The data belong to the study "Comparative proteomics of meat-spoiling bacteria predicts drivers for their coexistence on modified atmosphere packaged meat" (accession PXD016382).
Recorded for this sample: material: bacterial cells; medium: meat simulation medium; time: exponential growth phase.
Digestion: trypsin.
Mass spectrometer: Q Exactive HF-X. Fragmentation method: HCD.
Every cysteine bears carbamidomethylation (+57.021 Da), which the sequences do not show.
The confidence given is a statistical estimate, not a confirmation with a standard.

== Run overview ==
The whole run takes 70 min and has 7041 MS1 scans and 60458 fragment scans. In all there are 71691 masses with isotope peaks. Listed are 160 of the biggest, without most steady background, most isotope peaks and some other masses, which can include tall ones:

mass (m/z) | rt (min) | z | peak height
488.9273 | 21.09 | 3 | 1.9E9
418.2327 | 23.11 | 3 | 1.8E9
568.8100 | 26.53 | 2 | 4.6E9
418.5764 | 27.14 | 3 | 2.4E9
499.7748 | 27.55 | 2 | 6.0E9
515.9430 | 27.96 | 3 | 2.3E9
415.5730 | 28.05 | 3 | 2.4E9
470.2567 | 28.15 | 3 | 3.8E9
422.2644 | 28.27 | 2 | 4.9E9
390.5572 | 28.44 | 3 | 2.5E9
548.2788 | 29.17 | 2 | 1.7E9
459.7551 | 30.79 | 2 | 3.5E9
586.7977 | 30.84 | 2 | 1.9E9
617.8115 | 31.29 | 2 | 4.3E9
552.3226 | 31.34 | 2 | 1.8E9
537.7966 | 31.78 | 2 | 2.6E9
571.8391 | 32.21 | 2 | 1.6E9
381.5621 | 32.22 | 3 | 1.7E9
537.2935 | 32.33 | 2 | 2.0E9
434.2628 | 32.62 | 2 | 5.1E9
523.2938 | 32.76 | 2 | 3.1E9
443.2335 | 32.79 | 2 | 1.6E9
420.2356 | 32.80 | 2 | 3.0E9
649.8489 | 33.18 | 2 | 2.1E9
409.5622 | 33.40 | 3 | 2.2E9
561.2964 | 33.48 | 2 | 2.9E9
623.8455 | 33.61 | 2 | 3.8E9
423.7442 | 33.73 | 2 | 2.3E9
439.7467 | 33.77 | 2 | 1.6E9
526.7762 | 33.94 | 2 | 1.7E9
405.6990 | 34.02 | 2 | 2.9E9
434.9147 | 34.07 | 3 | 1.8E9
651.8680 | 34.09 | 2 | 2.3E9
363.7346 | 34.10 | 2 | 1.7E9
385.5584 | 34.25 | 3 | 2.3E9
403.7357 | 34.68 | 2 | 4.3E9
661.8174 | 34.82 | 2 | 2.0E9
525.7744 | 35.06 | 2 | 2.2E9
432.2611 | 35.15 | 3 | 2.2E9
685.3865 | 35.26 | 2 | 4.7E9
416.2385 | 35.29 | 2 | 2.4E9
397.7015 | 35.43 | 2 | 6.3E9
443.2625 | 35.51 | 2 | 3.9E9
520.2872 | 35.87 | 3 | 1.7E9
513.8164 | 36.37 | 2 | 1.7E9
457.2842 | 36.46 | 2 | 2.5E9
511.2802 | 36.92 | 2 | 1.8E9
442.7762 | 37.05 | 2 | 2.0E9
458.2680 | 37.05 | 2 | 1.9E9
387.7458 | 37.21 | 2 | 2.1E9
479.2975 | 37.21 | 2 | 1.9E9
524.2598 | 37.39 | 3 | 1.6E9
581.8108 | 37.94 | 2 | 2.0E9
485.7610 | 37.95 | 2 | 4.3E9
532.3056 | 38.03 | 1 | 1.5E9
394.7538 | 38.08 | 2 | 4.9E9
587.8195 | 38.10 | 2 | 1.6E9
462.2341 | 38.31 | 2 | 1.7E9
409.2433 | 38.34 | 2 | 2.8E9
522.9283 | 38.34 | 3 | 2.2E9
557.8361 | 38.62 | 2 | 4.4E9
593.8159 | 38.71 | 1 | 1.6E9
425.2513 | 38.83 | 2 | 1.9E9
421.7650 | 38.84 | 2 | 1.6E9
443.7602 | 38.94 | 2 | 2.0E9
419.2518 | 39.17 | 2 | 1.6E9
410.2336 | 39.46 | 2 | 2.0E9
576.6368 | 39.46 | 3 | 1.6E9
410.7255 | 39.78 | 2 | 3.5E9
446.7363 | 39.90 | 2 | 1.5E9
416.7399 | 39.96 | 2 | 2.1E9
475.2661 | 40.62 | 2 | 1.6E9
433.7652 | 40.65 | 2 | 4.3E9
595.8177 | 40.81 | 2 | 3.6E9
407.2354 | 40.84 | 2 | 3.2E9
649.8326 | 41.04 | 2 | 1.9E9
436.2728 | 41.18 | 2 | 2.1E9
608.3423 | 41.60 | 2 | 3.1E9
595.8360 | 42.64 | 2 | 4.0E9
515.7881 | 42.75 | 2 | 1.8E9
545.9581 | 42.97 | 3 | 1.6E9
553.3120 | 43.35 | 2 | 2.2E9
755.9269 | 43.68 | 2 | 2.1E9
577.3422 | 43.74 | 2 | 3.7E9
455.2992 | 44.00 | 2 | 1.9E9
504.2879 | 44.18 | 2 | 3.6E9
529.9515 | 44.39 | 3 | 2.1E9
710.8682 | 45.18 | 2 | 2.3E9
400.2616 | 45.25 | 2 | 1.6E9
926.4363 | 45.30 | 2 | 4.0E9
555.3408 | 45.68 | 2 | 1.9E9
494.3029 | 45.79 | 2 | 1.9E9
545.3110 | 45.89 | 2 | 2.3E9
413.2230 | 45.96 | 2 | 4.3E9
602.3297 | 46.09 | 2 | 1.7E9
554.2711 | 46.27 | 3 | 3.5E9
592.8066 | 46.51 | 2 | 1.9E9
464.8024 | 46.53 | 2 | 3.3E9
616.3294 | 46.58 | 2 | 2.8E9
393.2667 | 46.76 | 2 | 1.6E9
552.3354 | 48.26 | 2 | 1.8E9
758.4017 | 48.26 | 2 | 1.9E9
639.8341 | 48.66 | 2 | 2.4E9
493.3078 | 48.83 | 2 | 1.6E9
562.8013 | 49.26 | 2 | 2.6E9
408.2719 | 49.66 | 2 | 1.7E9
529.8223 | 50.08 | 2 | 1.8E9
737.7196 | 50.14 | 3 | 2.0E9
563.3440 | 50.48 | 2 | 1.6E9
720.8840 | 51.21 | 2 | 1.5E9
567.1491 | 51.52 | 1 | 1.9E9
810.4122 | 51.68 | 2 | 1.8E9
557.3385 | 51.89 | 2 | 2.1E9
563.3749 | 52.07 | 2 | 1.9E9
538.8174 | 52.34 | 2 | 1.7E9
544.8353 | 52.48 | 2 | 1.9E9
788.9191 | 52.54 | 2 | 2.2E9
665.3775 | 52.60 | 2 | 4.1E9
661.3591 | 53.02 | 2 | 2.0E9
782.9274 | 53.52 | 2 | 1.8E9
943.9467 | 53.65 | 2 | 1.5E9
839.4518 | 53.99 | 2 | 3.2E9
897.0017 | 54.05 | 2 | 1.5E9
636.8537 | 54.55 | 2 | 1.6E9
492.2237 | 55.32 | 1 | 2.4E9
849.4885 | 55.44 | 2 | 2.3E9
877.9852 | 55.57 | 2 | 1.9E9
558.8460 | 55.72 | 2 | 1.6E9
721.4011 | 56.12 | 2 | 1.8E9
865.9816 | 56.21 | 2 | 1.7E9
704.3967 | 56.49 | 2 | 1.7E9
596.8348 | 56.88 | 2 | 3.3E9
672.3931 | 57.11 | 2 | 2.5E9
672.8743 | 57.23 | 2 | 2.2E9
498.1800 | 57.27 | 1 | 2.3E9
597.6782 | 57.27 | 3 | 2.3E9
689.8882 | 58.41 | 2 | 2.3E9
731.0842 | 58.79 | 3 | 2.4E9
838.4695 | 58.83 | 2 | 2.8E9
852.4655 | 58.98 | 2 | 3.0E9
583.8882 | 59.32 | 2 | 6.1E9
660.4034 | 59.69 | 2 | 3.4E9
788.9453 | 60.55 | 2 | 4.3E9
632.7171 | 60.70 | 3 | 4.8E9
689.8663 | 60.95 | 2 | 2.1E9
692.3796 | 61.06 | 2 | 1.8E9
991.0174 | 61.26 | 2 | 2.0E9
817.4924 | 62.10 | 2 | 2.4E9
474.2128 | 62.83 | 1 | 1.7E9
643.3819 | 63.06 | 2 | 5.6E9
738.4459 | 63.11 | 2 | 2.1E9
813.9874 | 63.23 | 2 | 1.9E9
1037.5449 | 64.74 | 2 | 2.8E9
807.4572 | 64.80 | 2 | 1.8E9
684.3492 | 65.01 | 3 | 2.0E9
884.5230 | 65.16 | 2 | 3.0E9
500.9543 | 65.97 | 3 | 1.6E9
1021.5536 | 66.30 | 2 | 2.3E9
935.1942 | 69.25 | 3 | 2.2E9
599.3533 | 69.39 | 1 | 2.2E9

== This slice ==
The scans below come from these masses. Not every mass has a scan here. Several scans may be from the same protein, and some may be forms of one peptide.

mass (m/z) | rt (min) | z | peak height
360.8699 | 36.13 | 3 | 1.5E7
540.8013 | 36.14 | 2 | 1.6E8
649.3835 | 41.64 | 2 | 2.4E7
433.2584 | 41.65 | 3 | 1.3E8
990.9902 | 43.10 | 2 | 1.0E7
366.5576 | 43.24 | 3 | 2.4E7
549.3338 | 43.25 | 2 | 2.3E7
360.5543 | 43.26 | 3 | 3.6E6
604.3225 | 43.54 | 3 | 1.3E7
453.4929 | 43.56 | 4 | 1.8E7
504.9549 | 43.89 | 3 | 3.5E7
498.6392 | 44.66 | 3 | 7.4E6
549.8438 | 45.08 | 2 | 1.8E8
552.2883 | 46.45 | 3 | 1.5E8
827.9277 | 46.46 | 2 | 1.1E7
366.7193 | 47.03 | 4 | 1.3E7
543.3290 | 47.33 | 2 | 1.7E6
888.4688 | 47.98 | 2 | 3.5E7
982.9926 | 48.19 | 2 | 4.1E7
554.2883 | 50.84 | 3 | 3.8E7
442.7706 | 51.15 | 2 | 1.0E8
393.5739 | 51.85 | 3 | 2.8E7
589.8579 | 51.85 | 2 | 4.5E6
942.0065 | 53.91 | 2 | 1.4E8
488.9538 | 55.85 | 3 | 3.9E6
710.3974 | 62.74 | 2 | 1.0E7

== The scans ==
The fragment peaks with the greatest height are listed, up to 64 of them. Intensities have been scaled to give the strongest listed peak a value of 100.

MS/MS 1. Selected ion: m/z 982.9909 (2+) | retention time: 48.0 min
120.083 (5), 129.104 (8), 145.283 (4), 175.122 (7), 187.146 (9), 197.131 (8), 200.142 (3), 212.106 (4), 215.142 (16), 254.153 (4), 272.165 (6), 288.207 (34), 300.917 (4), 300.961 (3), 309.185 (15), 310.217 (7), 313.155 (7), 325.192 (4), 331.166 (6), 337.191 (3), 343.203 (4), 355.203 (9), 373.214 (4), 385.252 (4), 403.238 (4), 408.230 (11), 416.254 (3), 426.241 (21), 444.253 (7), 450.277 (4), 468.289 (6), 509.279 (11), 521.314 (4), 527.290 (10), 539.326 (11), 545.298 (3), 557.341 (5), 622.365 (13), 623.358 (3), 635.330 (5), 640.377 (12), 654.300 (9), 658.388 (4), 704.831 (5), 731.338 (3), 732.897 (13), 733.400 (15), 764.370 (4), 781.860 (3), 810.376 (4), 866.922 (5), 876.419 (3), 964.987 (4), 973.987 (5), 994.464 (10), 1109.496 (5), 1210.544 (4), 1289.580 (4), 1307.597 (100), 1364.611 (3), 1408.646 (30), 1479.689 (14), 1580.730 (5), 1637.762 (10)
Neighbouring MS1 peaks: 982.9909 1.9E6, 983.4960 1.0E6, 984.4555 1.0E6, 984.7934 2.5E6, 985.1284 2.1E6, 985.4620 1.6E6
Peptide: ITIGTATPTDTEETMDIR
Certainty: very strong, 99%
Runners-up: n/a
Source protein: Cell shape-determining protein MreB (mbl, A0A1D2JY36)
Peak assignments: 175.122 is y1 +R; 288.207 is y2 +I; 403.238 is y3 +D; 635.330 is y5 +TM; 764.370 is y6 +E; 994.464 is y8 +TE; 1109.496 is y9 +D; 1210.544 is y10 +T; 1307.597 is y11 +P; 654.300 is y11++; 1408.646 is y12 +T; 704.831 is y12++; 1479.689 is y13 +A; 1580.730 is y14 +T; 1637.762 is y15 +G; 215.142 is b2 +IT; 385.252 is b4 +IG; 557.341 is b6 +TA; 658.388 is b7 +T; 1289.580 is y11-H2O; 731.338 is y13-H2O++; 781.860 is y14-H2O++; 810.376 is y15-H2O++; 866.922 is y16-H2O++; 197.131 is b2-H2O; 310.217 is b3-H2O; 468.289 is b5-H2O; 539.326 is b6-H2O; 640.377 is b7-H2O; 187.146 is a2; 973.987 is precursor-H2O++; 254.153 is int. TIG-H2O; 272.165 is int. TIG; 331.166 is int. GTAT; 343.203 is int. IGTA; 373.214 is int. TIGT

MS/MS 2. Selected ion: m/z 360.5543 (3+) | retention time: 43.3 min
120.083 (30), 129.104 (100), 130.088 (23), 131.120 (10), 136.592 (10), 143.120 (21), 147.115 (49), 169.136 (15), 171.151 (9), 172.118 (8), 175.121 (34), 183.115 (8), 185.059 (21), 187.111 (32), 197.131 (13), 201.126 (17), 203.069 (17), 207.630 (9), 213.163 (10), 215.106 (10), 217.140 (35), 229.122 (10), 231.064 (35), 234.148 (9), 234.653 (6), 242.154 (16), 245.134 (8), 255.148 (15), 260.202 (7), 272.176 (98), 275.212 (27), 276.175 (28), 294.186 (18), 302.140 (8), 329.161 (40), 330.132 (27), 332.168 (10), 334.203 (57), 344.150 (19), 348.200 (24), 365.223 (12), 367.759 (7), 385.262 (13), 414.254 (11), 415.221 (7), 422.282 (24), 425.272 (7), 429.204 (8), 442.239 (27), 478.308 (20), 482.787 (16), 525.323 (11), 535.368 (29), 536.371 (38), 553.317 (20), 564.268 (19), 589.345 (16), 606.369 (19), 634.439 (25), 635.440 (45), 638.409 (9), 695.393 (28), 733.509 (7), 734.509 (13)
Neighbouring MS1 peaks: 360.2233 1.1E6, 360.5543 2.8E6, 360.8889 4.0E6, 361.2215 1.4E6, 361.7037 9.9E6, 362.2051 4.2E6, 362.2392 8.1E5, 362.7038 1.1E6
Peptide: GRDLLT[Dehydrated]GLPR
Certainty: strong, 85%
Runners-up: another sequence or form [very weak, 15%]
Source protein: Cell shape-determining protein MreB (mbl, A0A1D2JY36)
Peak assignments: 175.121 is y1 +R; 272.176 is y2 +P; 136.592 is y2++; 385.262 is y3 +L; 525.323 is y5 +T[Dehydrated]G; 638.409 is y6 +L; 329.161 is b3 +GRD; 695.393 is b7; 348.200 is b7++; 255.148 is y2-NH3

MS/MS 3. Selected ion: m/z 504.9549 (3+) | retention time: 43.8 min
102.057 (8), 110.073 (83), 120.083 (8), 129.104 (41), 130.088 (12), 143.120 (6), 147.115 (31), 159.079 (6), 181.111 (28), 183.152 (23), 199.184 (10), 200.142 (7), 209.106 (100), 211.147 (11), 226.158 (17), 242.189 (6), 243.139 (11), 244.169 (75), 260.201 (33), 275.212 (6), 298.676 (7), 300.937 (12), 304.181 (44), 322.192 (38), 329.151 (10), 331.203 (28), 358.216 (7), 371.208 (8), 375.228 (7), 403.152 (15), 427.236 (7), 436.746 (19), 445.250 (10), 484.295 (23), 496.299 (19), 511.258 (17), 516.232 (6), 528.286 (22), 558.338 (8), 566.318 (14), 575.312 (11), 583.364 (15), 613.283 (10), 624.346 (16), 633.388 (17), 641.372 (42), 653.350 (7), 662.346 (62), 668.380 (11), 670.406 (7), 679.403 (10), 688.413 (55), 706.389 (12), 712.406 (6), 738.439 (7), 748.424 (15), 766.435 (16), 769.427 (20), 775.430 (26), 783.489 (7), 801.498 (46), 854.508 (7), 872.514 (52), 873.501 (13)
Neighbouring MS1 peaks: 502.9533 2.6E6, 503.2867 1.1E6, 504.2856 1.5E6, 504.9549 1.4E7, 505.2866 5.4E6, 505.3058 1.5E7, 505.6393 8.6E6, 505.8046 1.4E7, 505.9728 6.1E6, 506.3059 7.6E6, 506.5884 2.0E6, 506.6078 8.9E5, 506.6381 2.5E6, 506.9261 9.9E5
Peptide: AKDVNLPLSAEDIK
Certainty: very strong, 99%
Runners-up: n/a
Source protein: Peptide deformylase (defB, A0A1D2K9P2)
Peak assignments: 147.115 is y1 +K; 260.201 is y2 +I; 375.228 is y3 +D; 575.312 is y5 +AE; 662.346 is y6 +S; 775.430 is y7 +L; 436.746 is y8++ +P; 200.142 is b2 +AK; 528.286 is b5 +DVN; 641.372 is b6 +L; 129.104 is y1-H2O; 130.088 is y1-NH3; 242.189 is y2-H2O; 712.406 is y13-H2O++; 511.258 is b5-NH3; 624.346 is b6-NH3; 329.151 is int. DVN; 403.152 is int. SAED; 102.057 is immonium E

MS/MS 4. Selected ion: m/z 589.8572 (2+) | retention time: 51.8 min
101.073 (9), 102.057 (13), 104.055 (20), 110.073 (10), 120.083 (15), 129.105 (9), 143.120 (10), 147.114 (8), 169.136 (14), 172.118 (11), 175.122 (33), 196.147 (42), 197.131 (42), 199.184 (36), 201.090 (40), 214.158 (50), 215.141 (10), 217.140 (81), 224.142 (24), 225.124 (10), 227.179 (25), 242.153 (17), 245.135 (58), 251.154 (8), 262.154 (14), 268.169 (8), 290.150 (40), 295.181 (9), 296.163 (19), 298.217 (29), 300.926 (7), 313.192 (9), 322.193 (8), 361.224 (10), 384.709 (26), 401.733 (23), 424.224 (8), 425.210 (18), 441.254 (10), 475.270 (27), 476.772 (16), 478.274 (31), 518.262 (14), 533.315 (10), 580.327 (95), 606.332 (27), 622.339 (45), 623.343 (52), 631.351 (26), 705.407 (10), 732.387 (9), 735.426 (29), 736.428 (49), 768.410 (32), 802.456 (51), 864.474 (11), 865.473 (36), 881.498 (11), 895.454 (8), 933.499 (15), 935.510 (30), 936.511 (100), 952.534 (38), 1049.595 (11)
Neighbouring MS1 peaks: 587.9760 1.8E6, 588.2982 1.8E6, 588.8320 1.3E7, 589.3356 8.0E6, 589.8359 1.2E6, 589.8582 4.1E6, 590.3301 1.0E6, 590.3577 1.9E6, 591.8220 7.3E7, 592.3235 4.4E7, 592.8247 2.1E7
Peptide: IIALHLLDDR
Certainty: very strong, 99%
Runners-up: n/a
Source protein: Peptide deformylase (defB, A0A1D2K9P2)
Peak assignments: 175.122 is y1 +R; 290.150 is y2 +D; 518.262 is y4 +LD; 631.351 is y5 +L; 768.410 is y6 +H; 384.709 is y6++; 881.498 is y7 +L; 441.254 is y7++; 952.534 is y8 +A; 476.772 is y8++; 533.315 is y9++ +I; 227.179 is b2 +II; 298.217 is b3 +A; 864.474 is y7-NH3; 935.510 is y8-NH3; 199.184 is a2; 322.193 is int. ALH; 110.073 is immonium H
Likely interfering peptide: QLAELFNVSR, 2+, precursor 588.83. Ions: 242.153 is b2; 262.154 is y2; 313.192 is b3; 361.224 is y3; 475.270 is y4; 622.339 is y5; 735.426 is y6

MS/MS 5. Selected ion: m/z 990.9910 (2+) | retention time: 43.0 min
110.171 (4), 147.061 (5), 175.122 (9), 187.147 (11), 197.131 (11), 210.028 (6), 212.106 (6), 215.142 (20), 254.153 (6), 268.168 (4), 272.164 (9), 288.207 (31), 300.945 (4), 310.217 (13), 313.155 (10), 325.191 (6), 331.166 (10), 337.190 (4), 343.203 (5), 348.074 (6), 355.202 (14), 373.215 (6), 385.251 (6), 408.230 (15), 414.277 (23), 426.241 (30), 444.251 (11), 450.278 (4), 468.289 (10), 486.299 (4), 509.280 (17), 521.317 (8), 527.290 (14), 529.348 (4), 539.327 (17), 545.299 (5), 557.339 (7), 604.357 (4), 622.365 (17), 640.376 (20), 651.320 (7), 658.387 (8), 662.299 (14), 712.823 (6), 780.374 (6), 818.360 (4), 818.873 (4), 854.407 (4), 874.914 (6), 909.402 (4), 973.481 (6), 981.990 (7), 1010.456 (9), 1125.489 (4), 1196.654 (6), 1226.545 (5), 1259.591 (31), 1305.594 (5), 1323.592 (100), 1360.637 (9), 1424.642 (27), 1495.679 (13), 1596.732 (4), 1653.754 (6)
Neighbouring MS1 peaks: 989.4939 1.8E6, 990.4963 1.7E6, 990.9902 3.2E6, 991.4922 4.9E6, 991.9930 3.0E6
Relative to scan 1, the neutral mass is about 16.00 Da heavier. Shared peaks include that scan's b2, b4, b6, b7, y1 and y2. Moved by the same mass: scan 1's y5 to 651.320, y6 to 780.374, y8 to 1010.456, y9 to 1125.489, y10 to 1226.545.
Peptide: ITIGTATPTDTEETM[Oxidation]DIR
Certainty: very strong, 99%
Runners-up: n/a
Source protein: Cell shape-determining protein MreB (mbl, A0A1D2JY36)
Peak assignments: 175.122 is y1 +R; 288.207 is y2 +I; 651.320 is y5 +TM[Oxidation]D; 780.374 is y6 +E; 1010.456 is y8 +TE; 1125.489 is y9 +D; 1226.545 is y10 +T; 1323.592 is y11 +P; 662.299 is y11++; 1424.642 is y12 +T; 712.823 is y12++; 1495.679 is y13 +A; 1596.732 is y14 +T; 1653.754 is y15 +G; 215.142 is b2 +IT; 385.251 is b4 +IG; 486.299 is b5 +T; 557.339 is b6 +A; 658.387 is b7 +T; 1259.591 is y11-CH4SO; 1305.594 is y11-H2O; 1360.637 is y12-CH4SO; 818.873 is y15-NH3++; 874.914 is y16-H2O++; 197.131 is b2-H2O; 310.217 is b3-H2O; 468.289 is b5-H2O; 539.327 is b6-H2O; 640.376 is b7-H2O; 187.147 is a2; 981.990 is precursor-H2O++; 254.153 is int. TIG-H2O; 272.164 is int. TIG; 331.166 is int. GTAT; 343.203 is int. IGTA; 373.215 is int. TIGT

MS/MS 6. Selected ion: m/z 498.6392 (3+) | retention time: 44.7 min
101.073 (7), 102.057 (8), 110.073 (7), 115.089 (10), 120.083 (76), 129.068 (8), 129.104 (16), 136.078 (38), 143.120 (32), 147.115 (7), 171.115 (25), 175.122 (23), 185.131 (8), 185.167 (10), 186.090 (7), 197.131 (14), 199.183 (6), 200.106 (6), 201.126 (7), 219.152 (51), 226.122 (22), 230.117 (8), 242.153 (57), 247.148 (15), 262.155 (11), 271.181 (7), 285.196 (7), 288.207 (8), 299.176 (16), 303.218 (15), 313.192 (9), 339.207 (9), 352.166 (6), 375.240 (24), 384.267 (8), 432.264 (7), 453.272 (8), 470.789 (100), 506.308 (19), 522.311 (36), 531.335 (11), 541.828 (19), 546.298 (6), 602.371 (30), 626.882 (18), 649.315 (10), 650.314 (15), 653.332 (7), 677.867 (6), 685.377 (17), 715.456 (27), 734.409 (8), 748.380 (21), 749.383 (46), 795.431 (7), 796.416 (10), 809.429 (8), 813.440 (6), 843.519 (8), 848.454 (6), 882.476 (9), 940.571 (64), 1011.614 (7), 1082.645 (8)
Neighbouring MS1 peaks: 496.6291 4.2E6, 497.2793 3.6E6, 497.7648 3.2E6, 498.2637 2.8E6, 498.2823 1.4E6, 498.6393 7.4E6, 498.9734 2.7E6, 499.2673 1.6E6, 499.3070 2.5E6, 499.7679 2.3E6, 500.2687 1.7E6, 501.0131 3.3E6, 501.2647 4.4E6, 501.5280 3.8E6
Peptide: AGIGIAAPQIAVEKR
Certainty: very strong, 99%
Runners-up: n/a
Source protein: Peptide deformylase (defB, A0A1D2K9P2)
Peak assignments: 175.122 is y1 +R; 303.218 is y2 +K; 432.264 is y3 +E; 531.335 is y4 +V; 602.371 is y5 +A; 715.456 is y6 +I; 843.519 is y7 +Q; 940.571 is y8 +P; 470.789 is y8++; 1011.614 is y9 +A; 506.308 is y9++; 1082.645 is y10 +A; 541.828 is y10++; 626.882 is y12++ +GI; 129.068 is b2 +AG; 242.153 is b3 +I; 299.176 is b4 +G; 101.073 is a2; 271.181 is a4; 313.192 is int. QIA; 339.207 is int. PQI; 102.057 is immonium E

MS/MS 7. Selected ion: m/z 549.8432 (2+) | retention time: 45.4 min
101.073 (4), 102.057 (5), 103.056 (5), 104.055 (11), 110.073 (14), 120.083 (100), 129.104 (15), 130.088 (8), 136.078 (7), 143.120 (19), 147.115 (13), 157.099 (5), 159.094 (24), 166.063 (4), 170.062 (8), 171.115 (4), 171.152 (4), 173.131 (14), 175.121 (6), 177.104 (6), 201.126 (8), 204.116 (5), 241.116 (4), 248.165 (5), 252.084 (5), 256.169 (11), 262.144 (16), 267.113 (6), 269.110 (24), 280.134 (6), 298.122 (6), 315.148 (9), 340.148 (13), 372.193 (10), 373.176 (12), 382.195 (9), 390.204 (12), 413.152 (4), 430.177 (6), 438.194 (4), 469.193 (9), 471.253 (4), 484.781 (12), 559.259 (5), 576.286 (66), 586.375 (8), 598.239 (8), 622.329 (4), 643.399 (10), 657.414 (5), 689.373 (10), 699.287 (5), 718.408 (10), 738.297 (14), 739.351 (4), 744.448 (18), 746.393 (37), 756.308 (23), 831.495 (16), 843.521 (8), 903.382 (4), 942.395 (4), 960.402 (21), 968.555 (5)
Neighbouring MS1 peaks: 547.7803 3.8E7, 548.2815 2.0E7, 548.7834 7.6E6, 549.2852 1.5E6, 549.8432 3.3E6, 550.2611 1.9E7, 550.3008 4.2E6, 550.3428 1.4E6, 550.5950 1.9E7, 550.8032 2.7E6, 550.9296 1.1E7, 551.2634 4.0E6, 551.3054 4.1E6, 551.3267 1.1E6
Peptide: GVVVTGGGALLR
Certainty: strong, 90%
Runners-up: n/a
Source protein: Cell shape-determining protein MreB (mbl, A0A1D2JY36)
Peak assignments: 175.121 is y1 +R; 586.375 is y6; 643.399 is y7 +G; 744.448 is y8 +T; 843.521 is y9 +V; 157.099 is b2 +GV; 256.169 is b3 +V; 129.104 is a2
Likely interfering peptide: MHILDEITK, 2+, precursor 550.30. Ions: 147.115 is y1; 248.165 is y2; 269.110 is b2; 382.195 is b3; 718.408 is y6; 739.351 is b6; 831.495 is y7; 968.555 is y8

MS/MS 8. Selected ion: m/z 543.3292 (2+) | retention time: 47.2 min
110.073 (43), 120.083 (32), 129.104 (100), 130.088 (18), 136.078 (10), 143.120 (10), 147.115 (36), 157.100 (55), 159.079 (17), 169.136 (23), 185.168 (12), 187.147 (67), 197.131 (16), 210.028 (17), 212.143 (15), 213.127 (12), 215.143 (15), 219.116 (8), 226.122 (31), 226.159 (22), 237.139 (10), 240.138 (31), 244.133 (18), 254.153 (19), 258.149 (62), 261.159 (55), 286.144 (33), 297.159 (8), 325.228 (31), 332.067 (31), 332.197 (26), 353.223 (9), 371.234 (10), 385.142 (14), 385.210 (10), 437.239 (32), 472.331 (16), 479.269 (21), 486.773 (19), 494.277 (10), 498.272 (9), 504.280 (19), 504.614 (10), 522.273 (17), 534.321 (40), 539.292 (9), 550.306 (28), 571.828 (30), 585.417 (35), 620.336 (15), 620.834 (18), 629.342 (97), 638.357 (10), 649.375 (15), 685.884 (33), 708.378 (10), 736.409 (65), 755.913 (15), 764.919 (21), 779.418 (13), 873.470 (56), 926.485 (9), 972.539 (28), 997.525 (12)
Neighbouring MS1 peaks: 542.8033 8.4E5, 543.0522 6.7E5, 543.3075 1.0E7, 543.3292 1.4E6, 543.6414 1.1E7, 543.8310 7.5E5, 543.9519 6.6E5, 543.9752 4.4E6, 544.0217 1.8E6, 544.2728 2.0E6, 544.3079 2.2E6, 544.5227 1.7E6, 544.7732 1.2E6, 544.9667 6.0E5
Peptide: QGDTVILLAR
Certainty: weak, 60%
Runners-up: another sequence or form [weak, 40%]
Source protein: Putative metabolite dehydrogenase, NAD-binding (BTBSAS_180029, A0A2X0RZZ7), if the peptide is right
Peak assignments: 472.331 is y4; 585.417 is y5 +I; 385.142 is b4-NH3; 534.321 is precursor-H2O++

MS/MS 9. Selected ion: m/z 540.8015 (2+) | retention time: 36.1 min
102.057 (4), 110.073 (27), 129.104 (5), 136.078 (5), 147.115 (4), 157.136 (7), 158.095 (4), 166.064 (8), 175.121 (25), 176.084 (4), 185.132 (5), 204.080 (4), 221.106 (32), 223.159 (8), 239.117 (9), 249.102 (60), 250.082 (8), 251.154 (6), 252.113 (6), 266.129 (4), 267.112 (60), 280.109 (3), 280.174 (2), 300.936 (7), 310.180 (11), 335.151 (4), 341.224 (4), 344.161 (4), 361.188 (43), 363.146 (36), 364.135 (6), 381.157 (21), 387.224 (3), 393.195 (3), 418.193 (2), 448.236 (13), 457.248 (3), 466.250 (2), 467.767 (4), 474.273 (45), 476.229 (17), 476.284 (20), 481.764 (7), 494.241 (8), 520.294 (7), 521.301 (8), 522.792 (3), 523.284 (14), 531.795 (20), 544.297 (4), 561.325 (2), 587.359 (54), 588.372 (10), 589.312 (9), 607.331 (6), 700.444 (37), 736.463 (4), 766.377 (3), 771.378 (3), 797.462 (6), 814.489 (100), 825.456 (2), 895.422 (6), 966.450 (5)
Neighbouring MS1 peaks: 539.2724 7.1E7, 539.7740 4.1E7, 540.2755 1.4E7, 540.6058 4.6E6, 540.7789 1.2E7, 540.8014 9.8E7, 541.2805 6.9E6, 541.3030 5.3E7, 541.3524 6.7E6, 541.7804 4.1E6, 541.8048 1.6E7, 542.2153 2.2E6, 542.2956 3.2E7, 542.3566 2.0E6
Peptide: EHNLLIGER
Certainty: very strong, 99%
Runners-up: n/a
Source protein: Cell shape-determining protein MreB (mbl, A0A1D2JY36)
Peak assignments: 175.121 is y1 +R; 361.188 is y3 +GE; 474.273 is y4 +I; 587.359 is y5 +L; 700.444 is y6 +L; 814.489 is y7 +N; 476.284 is y8++ +H; 267.112 is b2 +EH; 381.157 is b3 +N; 494.241 is b4 +L; 607.331 is b5 +L; 158.095 is y1-NH3; 344.161 is y3-NH3; 457.248 is y4-NH3; 797.462 is y7-NH3; 467.767 is y8-NH3++; 249.102 is b2-H2O; 363.146 is b3-H2O; 476.229 is b4-H2O; 589.312 is b5-H2O; 102.057 is a1; 239.117 is a2; 466.250 is a4; 531.795 is precursor-H2O++; 252.113 is int. HN; 341.224 is int. NLL; 110.073 is immonium H

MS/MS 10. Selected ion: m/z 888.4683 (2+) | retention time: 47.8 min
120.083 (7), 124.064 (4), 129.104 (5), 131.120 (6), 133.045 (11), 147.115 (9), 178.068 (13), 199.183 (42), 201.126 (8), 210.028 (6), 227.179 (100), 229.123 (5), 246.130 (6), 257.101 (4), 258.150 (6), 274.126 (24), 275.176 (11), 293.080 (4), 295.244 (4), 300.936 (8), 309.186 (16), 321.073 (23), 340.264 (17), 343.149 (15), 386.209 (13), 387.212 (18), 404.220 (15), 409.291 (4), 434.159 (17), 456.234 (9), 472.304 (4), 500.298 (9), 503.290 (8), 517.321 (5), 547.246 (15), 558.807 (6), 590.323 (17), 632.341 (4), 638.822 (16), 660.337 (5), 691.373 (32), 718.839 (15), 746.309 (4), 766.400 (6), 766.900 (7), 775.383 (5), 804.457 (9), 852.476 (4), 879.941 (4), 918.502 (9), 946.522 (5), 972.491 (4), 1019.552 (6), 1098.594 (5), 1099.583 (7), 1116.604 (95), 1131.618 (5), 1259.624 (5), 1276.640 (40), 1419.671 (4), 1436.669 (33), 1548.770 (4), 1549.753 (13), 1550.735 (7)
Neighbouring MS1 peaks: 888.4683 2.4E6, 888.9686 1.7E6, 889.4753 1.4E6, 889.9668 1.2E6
Peptide: ILICCPTNITSVEQK
Certainty: very strong, 99%
Runners-up: n/a
Source protein: Cell shape-determining protein MreB (mbl, A0A1D2JY36)
Peak assignments: 147.115 is y1 +K; 275.176 is y2 +Q; 404.220 is y3 +E; 503.290 is y4 +V; 590.323 is y5 +S; 691.373 is y6 +T; 804.457 is y7 +I; 918.502 is y8 +N; 1019.552 is y9 +T; 1116.604 is y10 +P; 558.807 is y10++; 1276.640 is y11 +C; 638.822 is y11++; 1436.669 is y12 +C; 718.839 is y12++; 1549.753 is y13 +I; 775.383 is y13++; 227.179 is b2 +IL; 340.264 is b3 +I; 500.298 is b4 +C; 129.104 is y1-H2O; 258.150 is y2-NH3; 386.209 is y3-H2O; 1098.594 is y10-H2O; 1099.583 is y10-NH3; 199.183 is a2; 472.304 is a4; 201.126 is int. VE-CO; 229.123 is int. VE; 246.130 is int. IC-CO; 274.126 is int. IC; 293.080 is int. CC-CO; 321.073 is int. CC; 387.212 is int. LIC; 434.159 is int. ICC; 547.246 is int. LICC; 133.045 is immonium C(cam)

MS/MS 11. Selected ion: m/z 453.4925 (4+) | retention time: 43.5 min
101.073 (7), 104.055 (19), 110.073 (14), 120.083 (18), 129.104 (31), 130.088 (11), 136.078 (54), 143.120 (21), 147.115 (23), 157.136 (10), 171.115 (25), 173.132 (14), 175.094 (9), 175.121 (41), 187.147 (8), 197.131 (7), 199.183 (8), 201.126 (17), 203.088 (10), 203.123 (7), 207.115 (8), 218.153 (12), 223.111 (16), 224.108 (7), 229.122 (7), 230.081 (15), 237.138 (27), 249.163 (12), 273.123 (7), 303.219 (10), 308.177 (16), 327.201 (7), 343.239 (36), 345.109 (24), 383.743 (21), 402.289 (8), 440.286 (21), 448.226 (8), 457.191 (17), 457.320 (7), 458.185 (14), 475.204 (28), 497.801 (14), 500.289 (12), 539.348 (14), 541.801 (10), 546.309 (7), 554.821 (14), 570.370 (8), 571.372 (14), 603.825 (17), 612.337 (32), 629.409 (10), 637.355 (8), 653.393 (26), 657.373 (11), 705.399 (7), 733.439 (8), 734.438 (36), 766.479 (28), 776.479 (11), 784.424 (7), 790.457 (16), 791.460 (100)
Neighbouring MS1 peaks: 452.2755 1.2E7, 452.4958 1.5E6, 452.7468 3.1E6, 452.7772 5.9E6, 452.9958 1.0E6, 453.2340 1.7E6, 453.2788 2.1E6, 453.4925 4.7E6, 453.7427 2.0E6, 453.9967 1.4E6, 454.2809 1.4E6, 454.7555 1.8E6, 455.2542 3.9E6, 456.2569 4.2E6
Peptide: MAGNTLDNDILNHVKR
Certainty: very strong, 99%
Runners-up: n/a
Source protein: Cell shape-determining protein MreB (mbl, A0A1D2JY36)
Peak assignments: 175.121 is y1 +R; 303.219 is y2 +K; 402.289 is y3 +V; 539.348 is y4 +H; 653.393 is y5 +N; 327.201 is y5++; 766.479 is y6 +L; 383.743 is y6++; 440.286 is y7++ +I; 497.801 is y8++ +D; 554.821 is y9++ +N; 612.337 is y10++ +D; 203.088 is b2 +MA; 475.204 is b5 +GNT; 546.309 is y9-NH3++; 603.825 is y10-NH3++; 457.191 is b5-H2O; 175.094 is a2; 273.123 is int. GNT; 345.109 is int. DND; 104.055 is immonium M; 110.073 is immonium H

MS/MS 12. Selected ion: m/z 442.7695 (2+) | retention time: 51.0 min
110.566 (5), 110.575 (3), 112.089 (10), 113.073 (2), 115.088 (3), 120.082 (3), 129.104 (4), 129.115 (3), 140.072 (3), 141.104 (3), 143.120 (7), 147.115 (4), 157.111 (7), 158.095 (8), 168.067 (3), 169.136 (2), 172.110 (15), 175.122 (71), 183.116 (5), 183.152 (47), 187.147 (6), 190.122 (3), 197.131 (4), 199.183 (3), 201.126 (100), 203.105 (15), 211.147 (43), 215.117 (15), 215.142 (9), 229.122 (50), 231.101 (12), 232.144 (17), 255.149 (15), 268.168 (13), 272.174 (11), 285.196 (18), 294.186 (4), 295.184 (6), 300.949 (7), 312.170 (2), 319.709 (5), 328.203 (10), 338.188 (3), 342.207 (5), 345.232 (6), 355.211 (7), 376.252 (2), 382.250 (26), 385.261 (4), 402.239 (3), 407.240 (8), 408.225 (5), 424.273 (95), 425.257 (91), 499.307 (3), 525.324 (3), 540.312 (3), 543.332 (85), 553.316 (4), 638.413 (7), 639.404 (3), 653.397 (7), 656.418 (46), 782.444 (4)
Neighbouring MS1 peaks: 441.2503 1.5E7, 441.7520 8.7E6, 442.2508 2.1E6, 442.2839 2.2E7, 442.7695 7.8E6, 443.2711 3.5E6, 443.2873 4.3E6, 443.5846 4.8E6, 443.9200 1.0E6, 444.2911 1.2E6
Compared with scan 2, the neutral mass is about 195.12 Da lighter. Shared peaks include that scan's y1, y2 and y3.
Peptide: DLLTGLPR
Certainty: moderate, 75%
Runners-up: another sequence or form [very weak, 25%]
Source protein: Cell shape-determining protein MreB (mbl, A0A1D2JY36), if the peptide is right
Peak assignments: 175.122 is y1 +R; 272.174 is y2 +P; 385.261 is y3 +L; 543.332 is y5 +TG; 656.418 is y6 +L; 229.122 is b2 +DL; 342.207 is b3 +L; 157.111 is y1-H2O; 158.095 is y1-NH3; 255.149 is y2-NH3; 424.273 is y4-H2O; 425.257 is y4-NH3; 525.324 is y5-H2O; 638.413 is y6-H2O; 319.709 is y6-H2O++; 376.252 is y7-H2O++; 201.126 is a2; 183.152 is int. LP-CO; 187.147 is int. LT-CO; 197.131 is int. LT-H2O; 211.147 is int. LP; 215.142 is int. LT; 268.168 is int. GLP; 112.089 is immonium R-NH3; 129.115 is immonium R

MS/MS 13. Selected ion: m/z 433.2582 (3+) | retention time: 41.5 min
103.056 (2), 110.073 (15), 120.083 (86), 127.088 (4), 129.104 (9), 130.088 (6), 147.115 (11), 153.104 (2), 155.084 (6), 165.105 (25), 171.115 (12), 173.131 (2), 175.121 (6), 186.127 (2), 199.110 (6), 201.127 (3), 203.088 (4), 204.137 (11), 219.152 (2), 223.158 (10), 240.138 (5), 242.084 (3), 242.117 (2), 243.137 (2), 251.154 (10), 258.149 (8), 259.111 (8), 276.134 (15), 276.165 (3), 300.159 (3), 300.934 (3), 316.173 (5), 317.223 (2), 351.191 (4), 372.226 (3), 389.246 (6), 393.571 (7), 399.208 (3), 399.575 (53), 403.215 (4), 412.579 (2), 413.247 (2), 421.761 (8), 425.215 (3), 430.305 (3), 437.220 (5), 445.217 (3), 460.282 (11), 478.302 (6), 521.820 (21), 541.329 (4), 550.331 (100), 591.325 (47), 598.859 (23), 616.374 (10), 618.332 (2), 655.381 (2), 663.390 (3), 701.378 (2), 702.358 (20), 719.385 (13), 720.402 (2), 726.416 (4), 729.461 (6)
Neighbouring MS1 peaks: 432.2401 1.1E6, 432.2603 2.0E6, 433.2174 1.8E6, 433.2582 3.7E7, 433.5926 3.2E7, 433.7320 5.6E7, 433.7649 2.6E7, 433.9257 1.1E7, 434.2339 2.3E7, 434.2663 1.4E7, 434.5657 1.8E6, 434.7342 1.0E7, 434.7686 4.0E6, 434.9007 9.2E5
Peptide: TPGSIVAIRPMR
Certainty: very strong, 99%
Runners-up: n/a
Source protein: Cell shape-determining protein MreB (mbl, A0A1D2JY36)
Peak assignments: 175.121 is y1 +R; 403.215 is y3 +PM; 372.226 is y6++ +AIR; 421.761 is y7++ +V; 478.302 is y8++ +I; 521.820 is y9++ +S; 550.331 is y10++ +G; 598.859 is y11++ +P; 399.575 is y11+++; 199.110 is b2 +TP; 655.381 is y5-NH3; 726.416 is y6-NH3; 413.247 is y7-NH3++; 541.329 is y10-H2O++; 171.115 is a2; 240.138 is int. GSI-H2O; 242.117 is int. PGS; 258.149 is int. GSI
Likely interfering peptide: HLADLLGK, 2+, precursor 433.76. Ions: 147.115 is y1; 204.137 is y2; 251.154 is b2; 317.223 is y3; 430.305 is y4; 437.220 is b4; 616.374 is y6; 663.390 is b6; 729.461 is y7

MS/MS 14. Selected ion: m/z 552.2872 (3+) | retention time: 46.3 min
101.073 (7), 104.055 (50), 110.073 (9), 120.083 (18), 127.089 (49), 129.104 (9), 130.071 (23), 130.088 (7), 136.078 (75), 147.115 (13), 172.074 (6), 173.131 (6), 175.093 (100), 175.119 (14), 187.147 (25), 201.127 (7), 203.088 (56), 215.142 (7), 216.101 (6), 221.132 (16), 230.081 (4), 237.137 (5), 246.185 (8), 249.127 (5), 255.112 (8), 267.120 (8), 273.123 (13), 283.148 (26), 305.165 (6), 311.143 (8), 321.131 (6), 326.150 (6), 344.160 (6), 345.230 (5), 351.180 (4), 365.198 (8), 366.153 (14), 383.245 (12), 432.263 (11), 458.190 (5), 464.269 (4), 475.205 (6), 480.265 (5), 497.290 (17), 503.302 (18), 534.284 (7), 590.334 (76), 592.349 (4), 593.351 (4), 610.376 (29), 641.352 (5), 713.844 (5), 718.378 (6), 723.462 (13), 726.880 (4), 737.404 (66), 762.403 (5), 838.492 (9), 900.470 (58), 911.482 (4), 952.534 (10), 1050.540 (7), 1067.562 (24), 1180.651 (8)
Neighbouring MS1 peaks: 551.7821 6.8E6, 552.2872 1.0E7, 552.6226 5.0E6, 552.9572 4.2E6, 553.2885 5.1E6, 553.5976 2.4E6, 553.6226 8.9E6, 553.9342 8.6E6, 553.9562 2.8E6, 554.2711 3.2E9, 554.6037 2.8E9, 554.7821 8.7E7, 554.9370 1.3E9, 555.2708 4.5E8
Against scan 11, this peptide measures about 156.10 Da lighter. Shared peaks include that scan's b2 and b5. Moved by the same mass: scan 11's y2 to 147.115 (y1 here), y3 to 246.185 (y2 here), y4 to 383.245 (y3 here), y5 to 497.290 (y4 here), y6 to 610.376 (y5 here).
Peptide: MAGNTLDNDILNHVK
Certainty: very strong, 99%
Runners-up: n/a
Source protein: Cell shape-determining protein MreB (mbl, A0A1D2JY36)
Peak assignments: 147.115 is y1 +K; 246.185 is y2 +V; 383.245 is y3 +H; 497.290 is y4 +N; 610.376 is y5 +L; 723.462 is y6 +I; 838.492 is y7 +D; 952.534 is y8 +N; 1067.562 is y9 +D; 534.284 is y9++; 1180.651 is y10 +L; 641.352 is y11++ +T; 726.880 is y13++ +GN; 762.403 is y14++ +A; 203.088 is b2 +MA; 475.205 is b5 +GNT; 129.104 is y1-H2O; 130.088 is y1-NH3; 480.265 is y4-NH3; 593.351 is y5-NH3; 1050.540 is y9-NH3; 718.378 is y13-NH3++; 175.093 is a2; 255.112 is int. GNT-H2O; 273.123 is int. GNT; 344.160 is int. AGNT; 351.180 is int. NHV; 365.198 is int. LNH; 464.269 is int. LNHV; 104.055 is immonium M; 110.073 is immonium H

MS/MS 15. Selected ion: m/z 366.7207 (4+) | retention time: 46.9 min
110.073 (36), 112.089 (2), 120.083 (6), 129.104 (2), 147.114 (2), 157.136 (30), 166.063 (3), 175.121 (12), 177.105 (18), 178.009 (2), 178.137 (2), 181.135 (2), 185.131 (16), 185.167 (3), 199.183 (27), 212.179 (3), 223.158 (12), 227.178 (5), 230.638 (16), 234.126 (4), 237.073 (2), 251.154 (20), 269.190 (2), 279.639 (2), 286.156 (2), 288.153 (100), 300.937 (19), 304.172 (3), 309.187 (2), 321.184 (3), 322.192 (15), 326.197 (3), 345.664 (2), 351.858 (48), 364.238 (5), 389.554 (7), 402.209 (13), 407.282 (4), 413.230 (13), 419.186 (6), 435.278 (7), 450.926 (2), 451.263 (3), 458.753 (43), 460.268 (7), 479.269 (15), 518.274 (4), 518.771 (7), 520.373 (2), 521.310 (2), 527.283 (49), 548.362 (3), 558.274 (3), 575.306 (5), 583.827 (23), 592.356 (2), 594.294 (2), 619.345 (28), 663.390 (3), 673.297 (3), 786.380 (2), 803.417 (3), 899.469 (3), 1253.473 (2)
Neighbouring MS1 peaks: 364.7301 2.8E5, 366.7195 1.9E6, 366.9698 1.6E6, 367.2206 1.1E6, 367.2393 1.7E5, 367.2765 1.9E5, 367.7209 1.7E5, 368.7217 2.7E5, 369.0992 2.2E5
Compared with scan 4, the neutral mass is about 285.15 Da heavier. Recurring here: that scan's b2 and y1. Shifted by that mass, divided by the ion's charge: scan 4's y4 to 803.417 (y6 here), y6++ to 527.283 (y8++ here), y7++ to 583.827 (y9++ here), y8++ to 619.345 (y10++ here).
Peptide: IIALHLLDDRER
Certainty: very strong, 99%
Runners-up: n/a
Source protein: Peptide deformylase (defB, A0A1D2K9P2)
Peak assignments: 175.121 is y1 +R; 460.268 is y3 +RE; 230.638 is y3++; 288.153 is y4++ +D; 345.664 is y5++ +D; 803.417 is y6 +L; 402.209 is y6++; 458.753 is y7++ +L; 527.283 is y8++ +H; 351.858 is y8+++; 583.827 is y9++ +L; 389.554 is y9+++; 619.345 is y10++ +A; 413.230 is y10+++; 450.926 is y11+++ +I; 227.178 is b2 +II; 548.362 is b5 +ALH; 286.156 is y2-H2O; 558.274 is y4-NH3; 279.639 is y4-NH3++; 673.297 is y5-NH3; 786.380 is y6-NH3; 899.469 is y7-NH3; 518.274 is y8-H2O++; 518.771 is y8-NH3++; 575.306 is y9-NH3++; 199.183 is a2; 157.136 is int. IA-CO; 185.131 is int. IA; 223.158 is int. LH-CO; 251.154 is int. LH; 322.192 is int. ALH; 364.238 is int. LHL; 435.278 is int. IALH; 479.269 is int. HLLD; 110.073 is immonium H; 112.089 is immonium R-NH3; 451.263 is y11+++ M+1

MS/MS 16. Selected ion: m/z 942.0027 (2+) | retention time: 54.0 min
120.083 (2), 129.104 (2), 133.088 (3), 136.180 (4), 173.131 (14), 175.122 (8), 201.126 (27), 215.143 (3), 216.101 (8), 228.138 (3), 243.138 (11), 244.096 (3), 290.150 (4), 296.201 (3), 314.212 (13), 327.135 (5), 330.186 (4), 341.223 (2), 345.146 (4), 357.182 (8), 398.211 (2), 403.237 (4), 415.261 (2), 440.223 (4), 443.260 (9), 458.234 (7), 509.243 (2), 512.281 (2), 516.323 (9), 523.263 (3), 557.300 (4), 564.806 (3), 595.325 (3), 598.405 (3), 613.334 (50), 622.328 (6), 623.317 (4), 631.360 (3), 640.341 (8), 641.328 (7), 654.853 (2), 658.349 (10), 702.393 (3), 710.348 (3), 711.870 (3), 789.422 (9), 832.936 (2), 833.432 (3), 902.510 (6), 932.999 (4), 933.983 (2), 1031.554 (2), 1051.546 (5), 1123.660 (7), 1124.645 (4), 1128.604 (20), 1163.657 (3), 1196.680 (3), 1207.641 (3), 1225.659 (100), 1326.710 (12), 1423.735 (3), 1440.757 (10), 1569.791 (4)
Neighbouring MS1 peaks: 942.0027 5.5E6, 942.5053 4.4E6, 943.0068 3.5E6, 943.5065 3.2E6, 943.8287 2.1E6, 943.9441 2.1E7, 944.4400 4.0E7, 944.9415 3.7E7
Peptide: TVLENTPPELSADIIDR
Certainty: very strong, 99%
Runners-up: n/a
Source protein: Cell shape-determining protein MreB (mbl, A0A1D2JY36)
Peak assignments: 175.122 is y1 +R; 290.150 is y2 +D; 403.237 is y3 +I; 516.323 is y4 +I; 702.393 is y6 +AD; 789.422 is y7 +S; 902.510 is y8 +L; 1031.554 is y9 +E; 1128.604 is y10 +P; 564.806 is y10++; 1225.659 is y11 +P; 613.334 is y11++; 1326.710 is y12 +T; 1440.757 is y13 +N; 1569.791 is y14 +E; 201.126 is b2 +TV; 314.212 is b3 +L; 443.260 is b4 +E; 557.300 is b5 +N; 658.349 is b6 +T; 1207.641 is y11-H2O; 654.853 is y12-H2O++; 1423.735 is y13-NH3; 711.870 is y13-H2O++; 832.936 is y15-H2O++; 833.432 is y15-NH3++; 296.201 is b3-H2O; 640.341 is b6-H2O; 641.328 is b6-NH3; 173.131 is a2; 415.261 is a4; 932.999 is precursor-H2O++; 215.143 is int. LE-CO; 216.101 is int. NT; 243.138 is int. LE; 244.096 is int. EN; 327.135 is int. ENT-H2O; 345.146 is int. ENT; 357.182 is int. LEN; 458.234 is int. LENT

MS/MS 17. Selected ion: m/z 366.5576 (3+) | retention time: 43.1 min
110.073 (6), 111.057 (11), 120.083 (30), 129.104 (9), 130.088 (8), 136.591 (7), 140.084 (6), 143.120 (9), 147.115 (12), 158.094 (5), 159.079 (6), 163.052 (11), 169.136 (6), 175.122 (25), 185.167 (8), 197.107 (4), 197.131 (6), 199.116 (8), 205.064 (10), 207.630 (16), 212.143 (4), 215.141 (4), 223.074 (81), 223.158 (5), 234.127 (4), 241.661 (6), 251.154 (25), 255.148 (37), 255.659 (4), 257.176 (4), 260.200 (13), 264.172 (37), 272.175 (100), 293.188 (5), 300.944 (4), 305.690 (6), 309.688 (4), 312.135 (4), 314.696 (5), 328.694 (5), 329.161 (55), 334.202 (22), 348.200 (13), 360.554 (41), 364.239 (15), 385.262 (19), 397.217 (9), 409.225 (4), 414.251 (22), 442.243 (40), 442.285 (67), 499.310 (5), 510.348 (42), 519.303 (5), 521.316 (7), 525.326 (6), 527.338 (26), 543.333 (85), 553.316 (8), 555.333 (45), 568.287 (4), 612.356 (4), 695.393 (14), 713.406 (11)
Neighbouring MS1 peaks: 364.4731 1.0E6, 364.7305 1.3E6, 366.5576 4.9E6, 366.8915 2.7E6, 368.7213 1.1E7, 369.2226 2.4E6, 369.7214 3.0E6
Against scan 2, this peptide measures about 18.01 Da heavier. Recurring here: that scan's b3, y1, y2, y2++ and y3. Moved by the same mass: scan 2's b7 to 713.406, y5 to 543.333.
Peptide: GRDLLTGLPR
Certainty: very strong, 99%
Runners-up: n/a
Source protein: Cell shape-determining protein MreB (mbl, A0A1D2JY36)
Peak assignments: 175.122 is y1 +R; 272.175 is y2 +P; 136.591 is y2++; 385.262 is y3 +L; 442.285 is y4 +G; 543.333 is y5 +T; 329.161 is b3 +GRD; 442.243 is b4 +L; 555.333 is b5 +L; 328.694 is b6++ +T; 713.406 is b7 +G; 158.094 is y1-NH3; 255.148 is y2-NH3; 525.326 is y5-H2O; 197.107 is b2-NH3; 312.135 is b3-NH3; 695.393 is b7-H2O; 348.200 is b7-H2O++; 414.251 is a4; 527.338 is a5; 360.554 is precursor-H2O+++; 159.079 is int. TG; 197.131 is int. LT-H2O; 215.141 is int. LT

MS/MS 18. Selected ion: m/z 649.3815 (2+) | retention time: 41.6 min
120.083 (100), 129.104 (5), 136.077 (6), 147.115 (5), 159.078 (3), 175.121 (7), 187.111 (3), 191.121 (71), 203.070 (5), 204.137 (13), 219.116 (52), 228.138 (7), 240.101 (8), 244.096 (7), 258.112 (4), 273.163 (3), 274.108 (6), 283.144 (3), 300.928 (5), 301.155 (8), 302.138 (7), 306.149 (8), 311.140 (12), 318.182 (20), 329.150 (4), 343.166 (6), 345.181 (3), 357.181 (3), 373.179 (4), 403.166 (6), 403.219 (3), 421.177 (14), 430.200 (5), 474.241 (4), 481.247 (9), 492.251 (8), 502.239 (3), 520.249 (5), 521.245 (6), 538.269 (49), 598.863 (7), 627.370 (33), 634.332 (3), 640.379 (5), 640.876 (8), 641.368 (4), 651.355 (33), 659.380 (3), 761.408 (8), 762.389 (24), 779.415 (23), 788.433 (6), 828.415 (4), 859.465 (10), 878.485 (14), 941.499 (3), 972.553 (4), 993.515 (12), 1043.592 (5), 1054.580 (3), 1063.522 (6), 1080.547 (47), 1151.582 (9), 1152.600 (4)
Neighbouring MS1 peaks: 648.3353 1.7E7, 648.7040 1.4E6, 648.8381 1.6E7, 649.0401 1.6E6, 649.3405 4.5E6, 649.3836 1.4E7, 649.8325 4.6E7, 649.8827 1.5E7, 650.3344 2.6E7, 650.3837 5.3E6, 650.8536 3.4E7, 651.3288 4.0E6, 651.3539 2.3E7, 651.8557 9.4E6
Peptide: TPGSIVAIRPMR
Certainty: strong, 90%
Runners-up: n/a
Source protein: Cell shape-determining protein MreB (mbl, A0A1D2JY36)
Peak assignments: 175.121 is y1 +R; 403.219 is y3 +PM; 343.166 is b4; 228.138 is a3; 640.379 is precursor-H2O++; 640.876 is precursor-H2O++ M+1

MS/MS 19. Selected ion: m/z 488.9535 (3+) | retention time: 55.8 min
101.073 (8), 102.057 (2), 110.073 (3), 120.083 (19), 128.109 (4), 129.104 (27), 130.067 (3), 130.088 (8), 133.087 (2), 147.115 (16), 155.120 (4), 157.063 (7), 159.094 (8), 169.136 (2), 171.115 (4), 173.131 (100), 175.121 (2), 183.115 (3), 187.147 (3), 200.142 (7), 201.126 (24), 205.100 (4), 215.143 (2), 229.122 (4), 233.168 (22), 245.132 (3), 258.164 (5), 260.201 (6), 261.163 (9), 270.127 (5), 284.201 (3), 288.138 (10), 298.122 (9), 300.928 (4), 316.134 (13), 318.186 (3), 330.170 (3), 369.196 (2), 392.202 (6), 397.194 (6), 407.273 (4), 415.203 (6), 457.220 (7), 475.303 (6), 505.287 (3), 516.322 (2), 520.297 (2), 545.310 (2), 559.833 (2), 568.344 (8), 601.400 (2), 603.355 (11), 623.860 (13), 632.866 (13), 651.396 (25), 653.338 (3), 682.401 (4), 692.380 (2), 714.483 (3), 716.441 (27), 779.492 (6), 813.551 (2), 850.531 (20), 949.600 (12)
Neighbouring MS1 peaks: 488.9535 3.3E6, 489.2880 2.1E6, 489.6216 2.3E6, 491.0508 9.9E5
Peptide: TVEWVAKPFFLK
Certainty: very strong, 99%
Runners-up: n/a
Source protein: a variant or close relative of Putative metabolite dehydrogenase, NAD-binding (BTBSAS_180029, A0A2X0RZZ7)
Peak assignments: 147.115 is y1 +K; 260.201 is y2 +L; 407.273 is y3 +F; 651.396 is y5 +PF; 779.492 is y6 +K; 850.531 is y7 +A; 949.600 is y8 +V; 475.303 is y8++; 568.344 is y9++ +W; 632.866 is y10++ +E; 682.401 is y11++ +V; 201.126 is b2 +TV; 330.170 is b3 +E; 129.104 is y1-H2O; 130.088 is y1-NH3; 559.833 is y9-NH3++; 623.860 is y10-H2O++; 183.115 is b2-H2O; 173.131 is a2; 171.115 is int. VA; 200.142 is int. AK; 229.122 is int. VE; 233.168 is int. FL-CO; 245.132 is int. PF; 261.163 is int. FL; 288.138 is int. EW-CO; 298.122 is int. EW-H2O; 316.134 is int. EW; 392.202 is int. PFF; 397.194 is int. VEW-H2O; 415.203 is int. VEW; 505.287 is int. PFFL; 520.297 is int. KPFF; 102.057 is immonium E; 120.083 is immonium F; 159.094 is immonium W

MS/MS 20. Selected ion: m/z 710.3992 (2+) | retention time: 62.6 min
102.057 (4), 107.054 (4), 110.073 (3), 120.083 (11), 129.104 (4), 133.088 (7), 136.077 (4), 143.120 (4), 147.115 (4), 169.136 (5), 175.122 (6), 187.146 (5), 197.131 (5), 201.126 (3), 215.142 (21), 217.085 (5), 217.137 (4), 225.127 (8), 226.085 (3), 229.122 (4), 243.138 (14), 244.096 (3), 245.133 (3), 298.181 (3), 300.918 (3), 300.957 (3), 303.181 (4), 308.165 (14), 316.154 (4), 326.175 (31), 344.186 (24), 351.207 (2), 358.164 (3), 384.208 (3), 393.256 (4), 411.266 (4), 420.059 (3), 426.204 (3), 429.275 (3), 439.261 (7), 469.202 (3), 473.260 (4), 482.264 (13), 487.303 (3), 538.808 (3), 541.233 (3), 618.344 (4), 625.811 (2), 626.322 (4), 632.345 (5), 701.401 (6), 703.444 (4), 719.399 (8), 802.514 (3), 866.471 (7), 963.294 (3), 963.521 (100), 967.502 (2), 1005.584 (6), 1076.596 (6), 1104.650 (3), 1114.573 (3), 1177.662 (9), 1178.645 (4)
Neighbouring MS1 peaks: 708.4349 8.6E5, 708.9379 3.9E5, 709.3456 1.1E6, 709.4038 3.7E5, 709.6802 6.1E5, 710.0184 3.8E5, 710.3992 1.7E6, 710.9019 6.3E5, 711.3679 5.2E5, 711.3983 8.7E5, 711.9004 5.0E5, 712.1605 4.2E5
Peptide: ELTLPFTMALGAR
Certainty: very strong, 99%
Runners-up: n/a
Source protein: Putative metabolite dehydrogenase, NAD-binding (BTBSAS_180029, A0A2X0RZZ7)
Peak assignments: 175.122 is y1 +R; 303.181 is y3 +GA; 487.303 is y5 +AL; 618.344 is y6 +M; 719.399 is y7 +T; 866.471 is y8 +F; 963.521 is y9 +P; 482.264 is y9++; 1076.596 is y10 +L; 538.808 is y10++; 1177.662 is y11 +T; 243.138 is b2 +EL; 344.186 is b3 +T; 701.401 is b6 +LPF; 473.260 is y9-H2O++; 225.127 is b2-H2O; 326.175 is b3-H2O; 439.261 is b4-H2O; 102.057 is a1; 215.142 is a2; 217.137 is int. PF-CO; 245.133 is int. PF; 120.083 is immonium F

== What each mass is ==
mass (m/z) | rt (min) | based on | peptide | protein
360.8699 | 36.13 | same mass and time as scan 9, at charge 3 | EHNLLIGER | mbl
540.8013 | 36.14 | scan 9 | EHNLLIGER | mbl
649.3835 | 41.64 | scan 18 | TPGSIVAIRPMR | mbl
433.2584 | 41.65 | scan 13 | TPGSIVAIRPMR | mbl
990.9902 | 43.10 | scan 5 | ITIGTATPTDTEETM[Oxidation]DIR | mbl
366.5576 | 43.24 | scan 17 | GRDLLTGLPR | mbl
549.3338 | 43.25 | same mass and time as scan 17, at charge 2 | GRDLLTGLPR | mbl
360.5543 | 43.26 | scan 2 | GRDLLT[Dehydrated]GLPR | mbl
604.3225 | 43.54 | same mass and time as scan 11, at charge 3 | MAGNTLDNDILNHVKR | mbl
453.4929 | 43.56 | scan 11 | MAGNTLDNDILNHVKR | mbl
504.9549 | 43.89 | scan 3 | AKDVNLPLSAEDIK | defB
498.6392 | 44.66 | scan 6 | AGIGIAAPQIAVEKR | defB
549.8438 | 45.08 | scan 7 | GVVVTGGGALLR | mbl
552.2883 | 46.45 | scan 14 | MAGNTLDNDILNHVK | mbl
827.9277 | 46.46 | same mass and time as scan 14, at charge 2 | MAGNTLDNDILNHVK | mbl
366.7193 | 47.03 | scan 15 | IIALHLLDDRER | defB
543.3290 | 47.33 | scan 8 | QGDTVILLAR (uncertain) | Putative metabolite dehydrogenase, NAD-binding (A0A2X0RZZ7), if the peptide is right
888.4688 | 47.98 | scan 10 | ILICCPTNITSVEQK | mbl
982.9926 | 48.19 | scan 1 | ITIGTATPTDTEETMDIR | mbl
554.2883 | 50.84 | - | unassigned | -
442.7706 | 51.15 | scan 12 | DLLTGLPR (uncertain) | mbl, if the peptide is right
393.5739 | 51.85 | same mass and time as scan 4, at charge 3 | IIALHLLDDR | defB
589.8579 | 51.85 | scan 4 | IIALHLLDDR | defB
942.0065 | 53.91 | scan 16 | TVLENTPPELSADIIDR | mbl
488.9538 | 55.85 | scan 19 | TVEWVAKPFFLK | a variant or close relative of Putative metabolite dehydrogenase, NAD-binding (A0A2X0RZZ7)
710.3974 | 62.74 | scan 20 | ELTLPFTMALGAR | Putative metabolite dehydrogenase, NAD-binding (A0A2X0RZZ7)

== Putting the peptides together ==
- Scans 1, 2, 5, 7, 9, 10, 11, 13, 14, 16, 17 and 18: 9 peptides of Cell shape-determining protein MreB (mbl, A0A1D2JY36). These scans cover residues 54-65, 97-111, 176-200, 207-234 and 260-288 of its 327 residues. Scan 12 may belong here too.
- Scans 3, 4, 6 and 15: 4 peptides of Peptide deformylase (defB, A0A1D2K9P2). These scans cover residues 19-32 and 57-83 of its 183 residues.
- Scans 19 and 20: 2 peptides of Putative metabolite dehydrogenase, NAD-binding (BTBSAS_180029, A0A2X0RZZ7) or of its close relatives. Scan 8 may belong here too.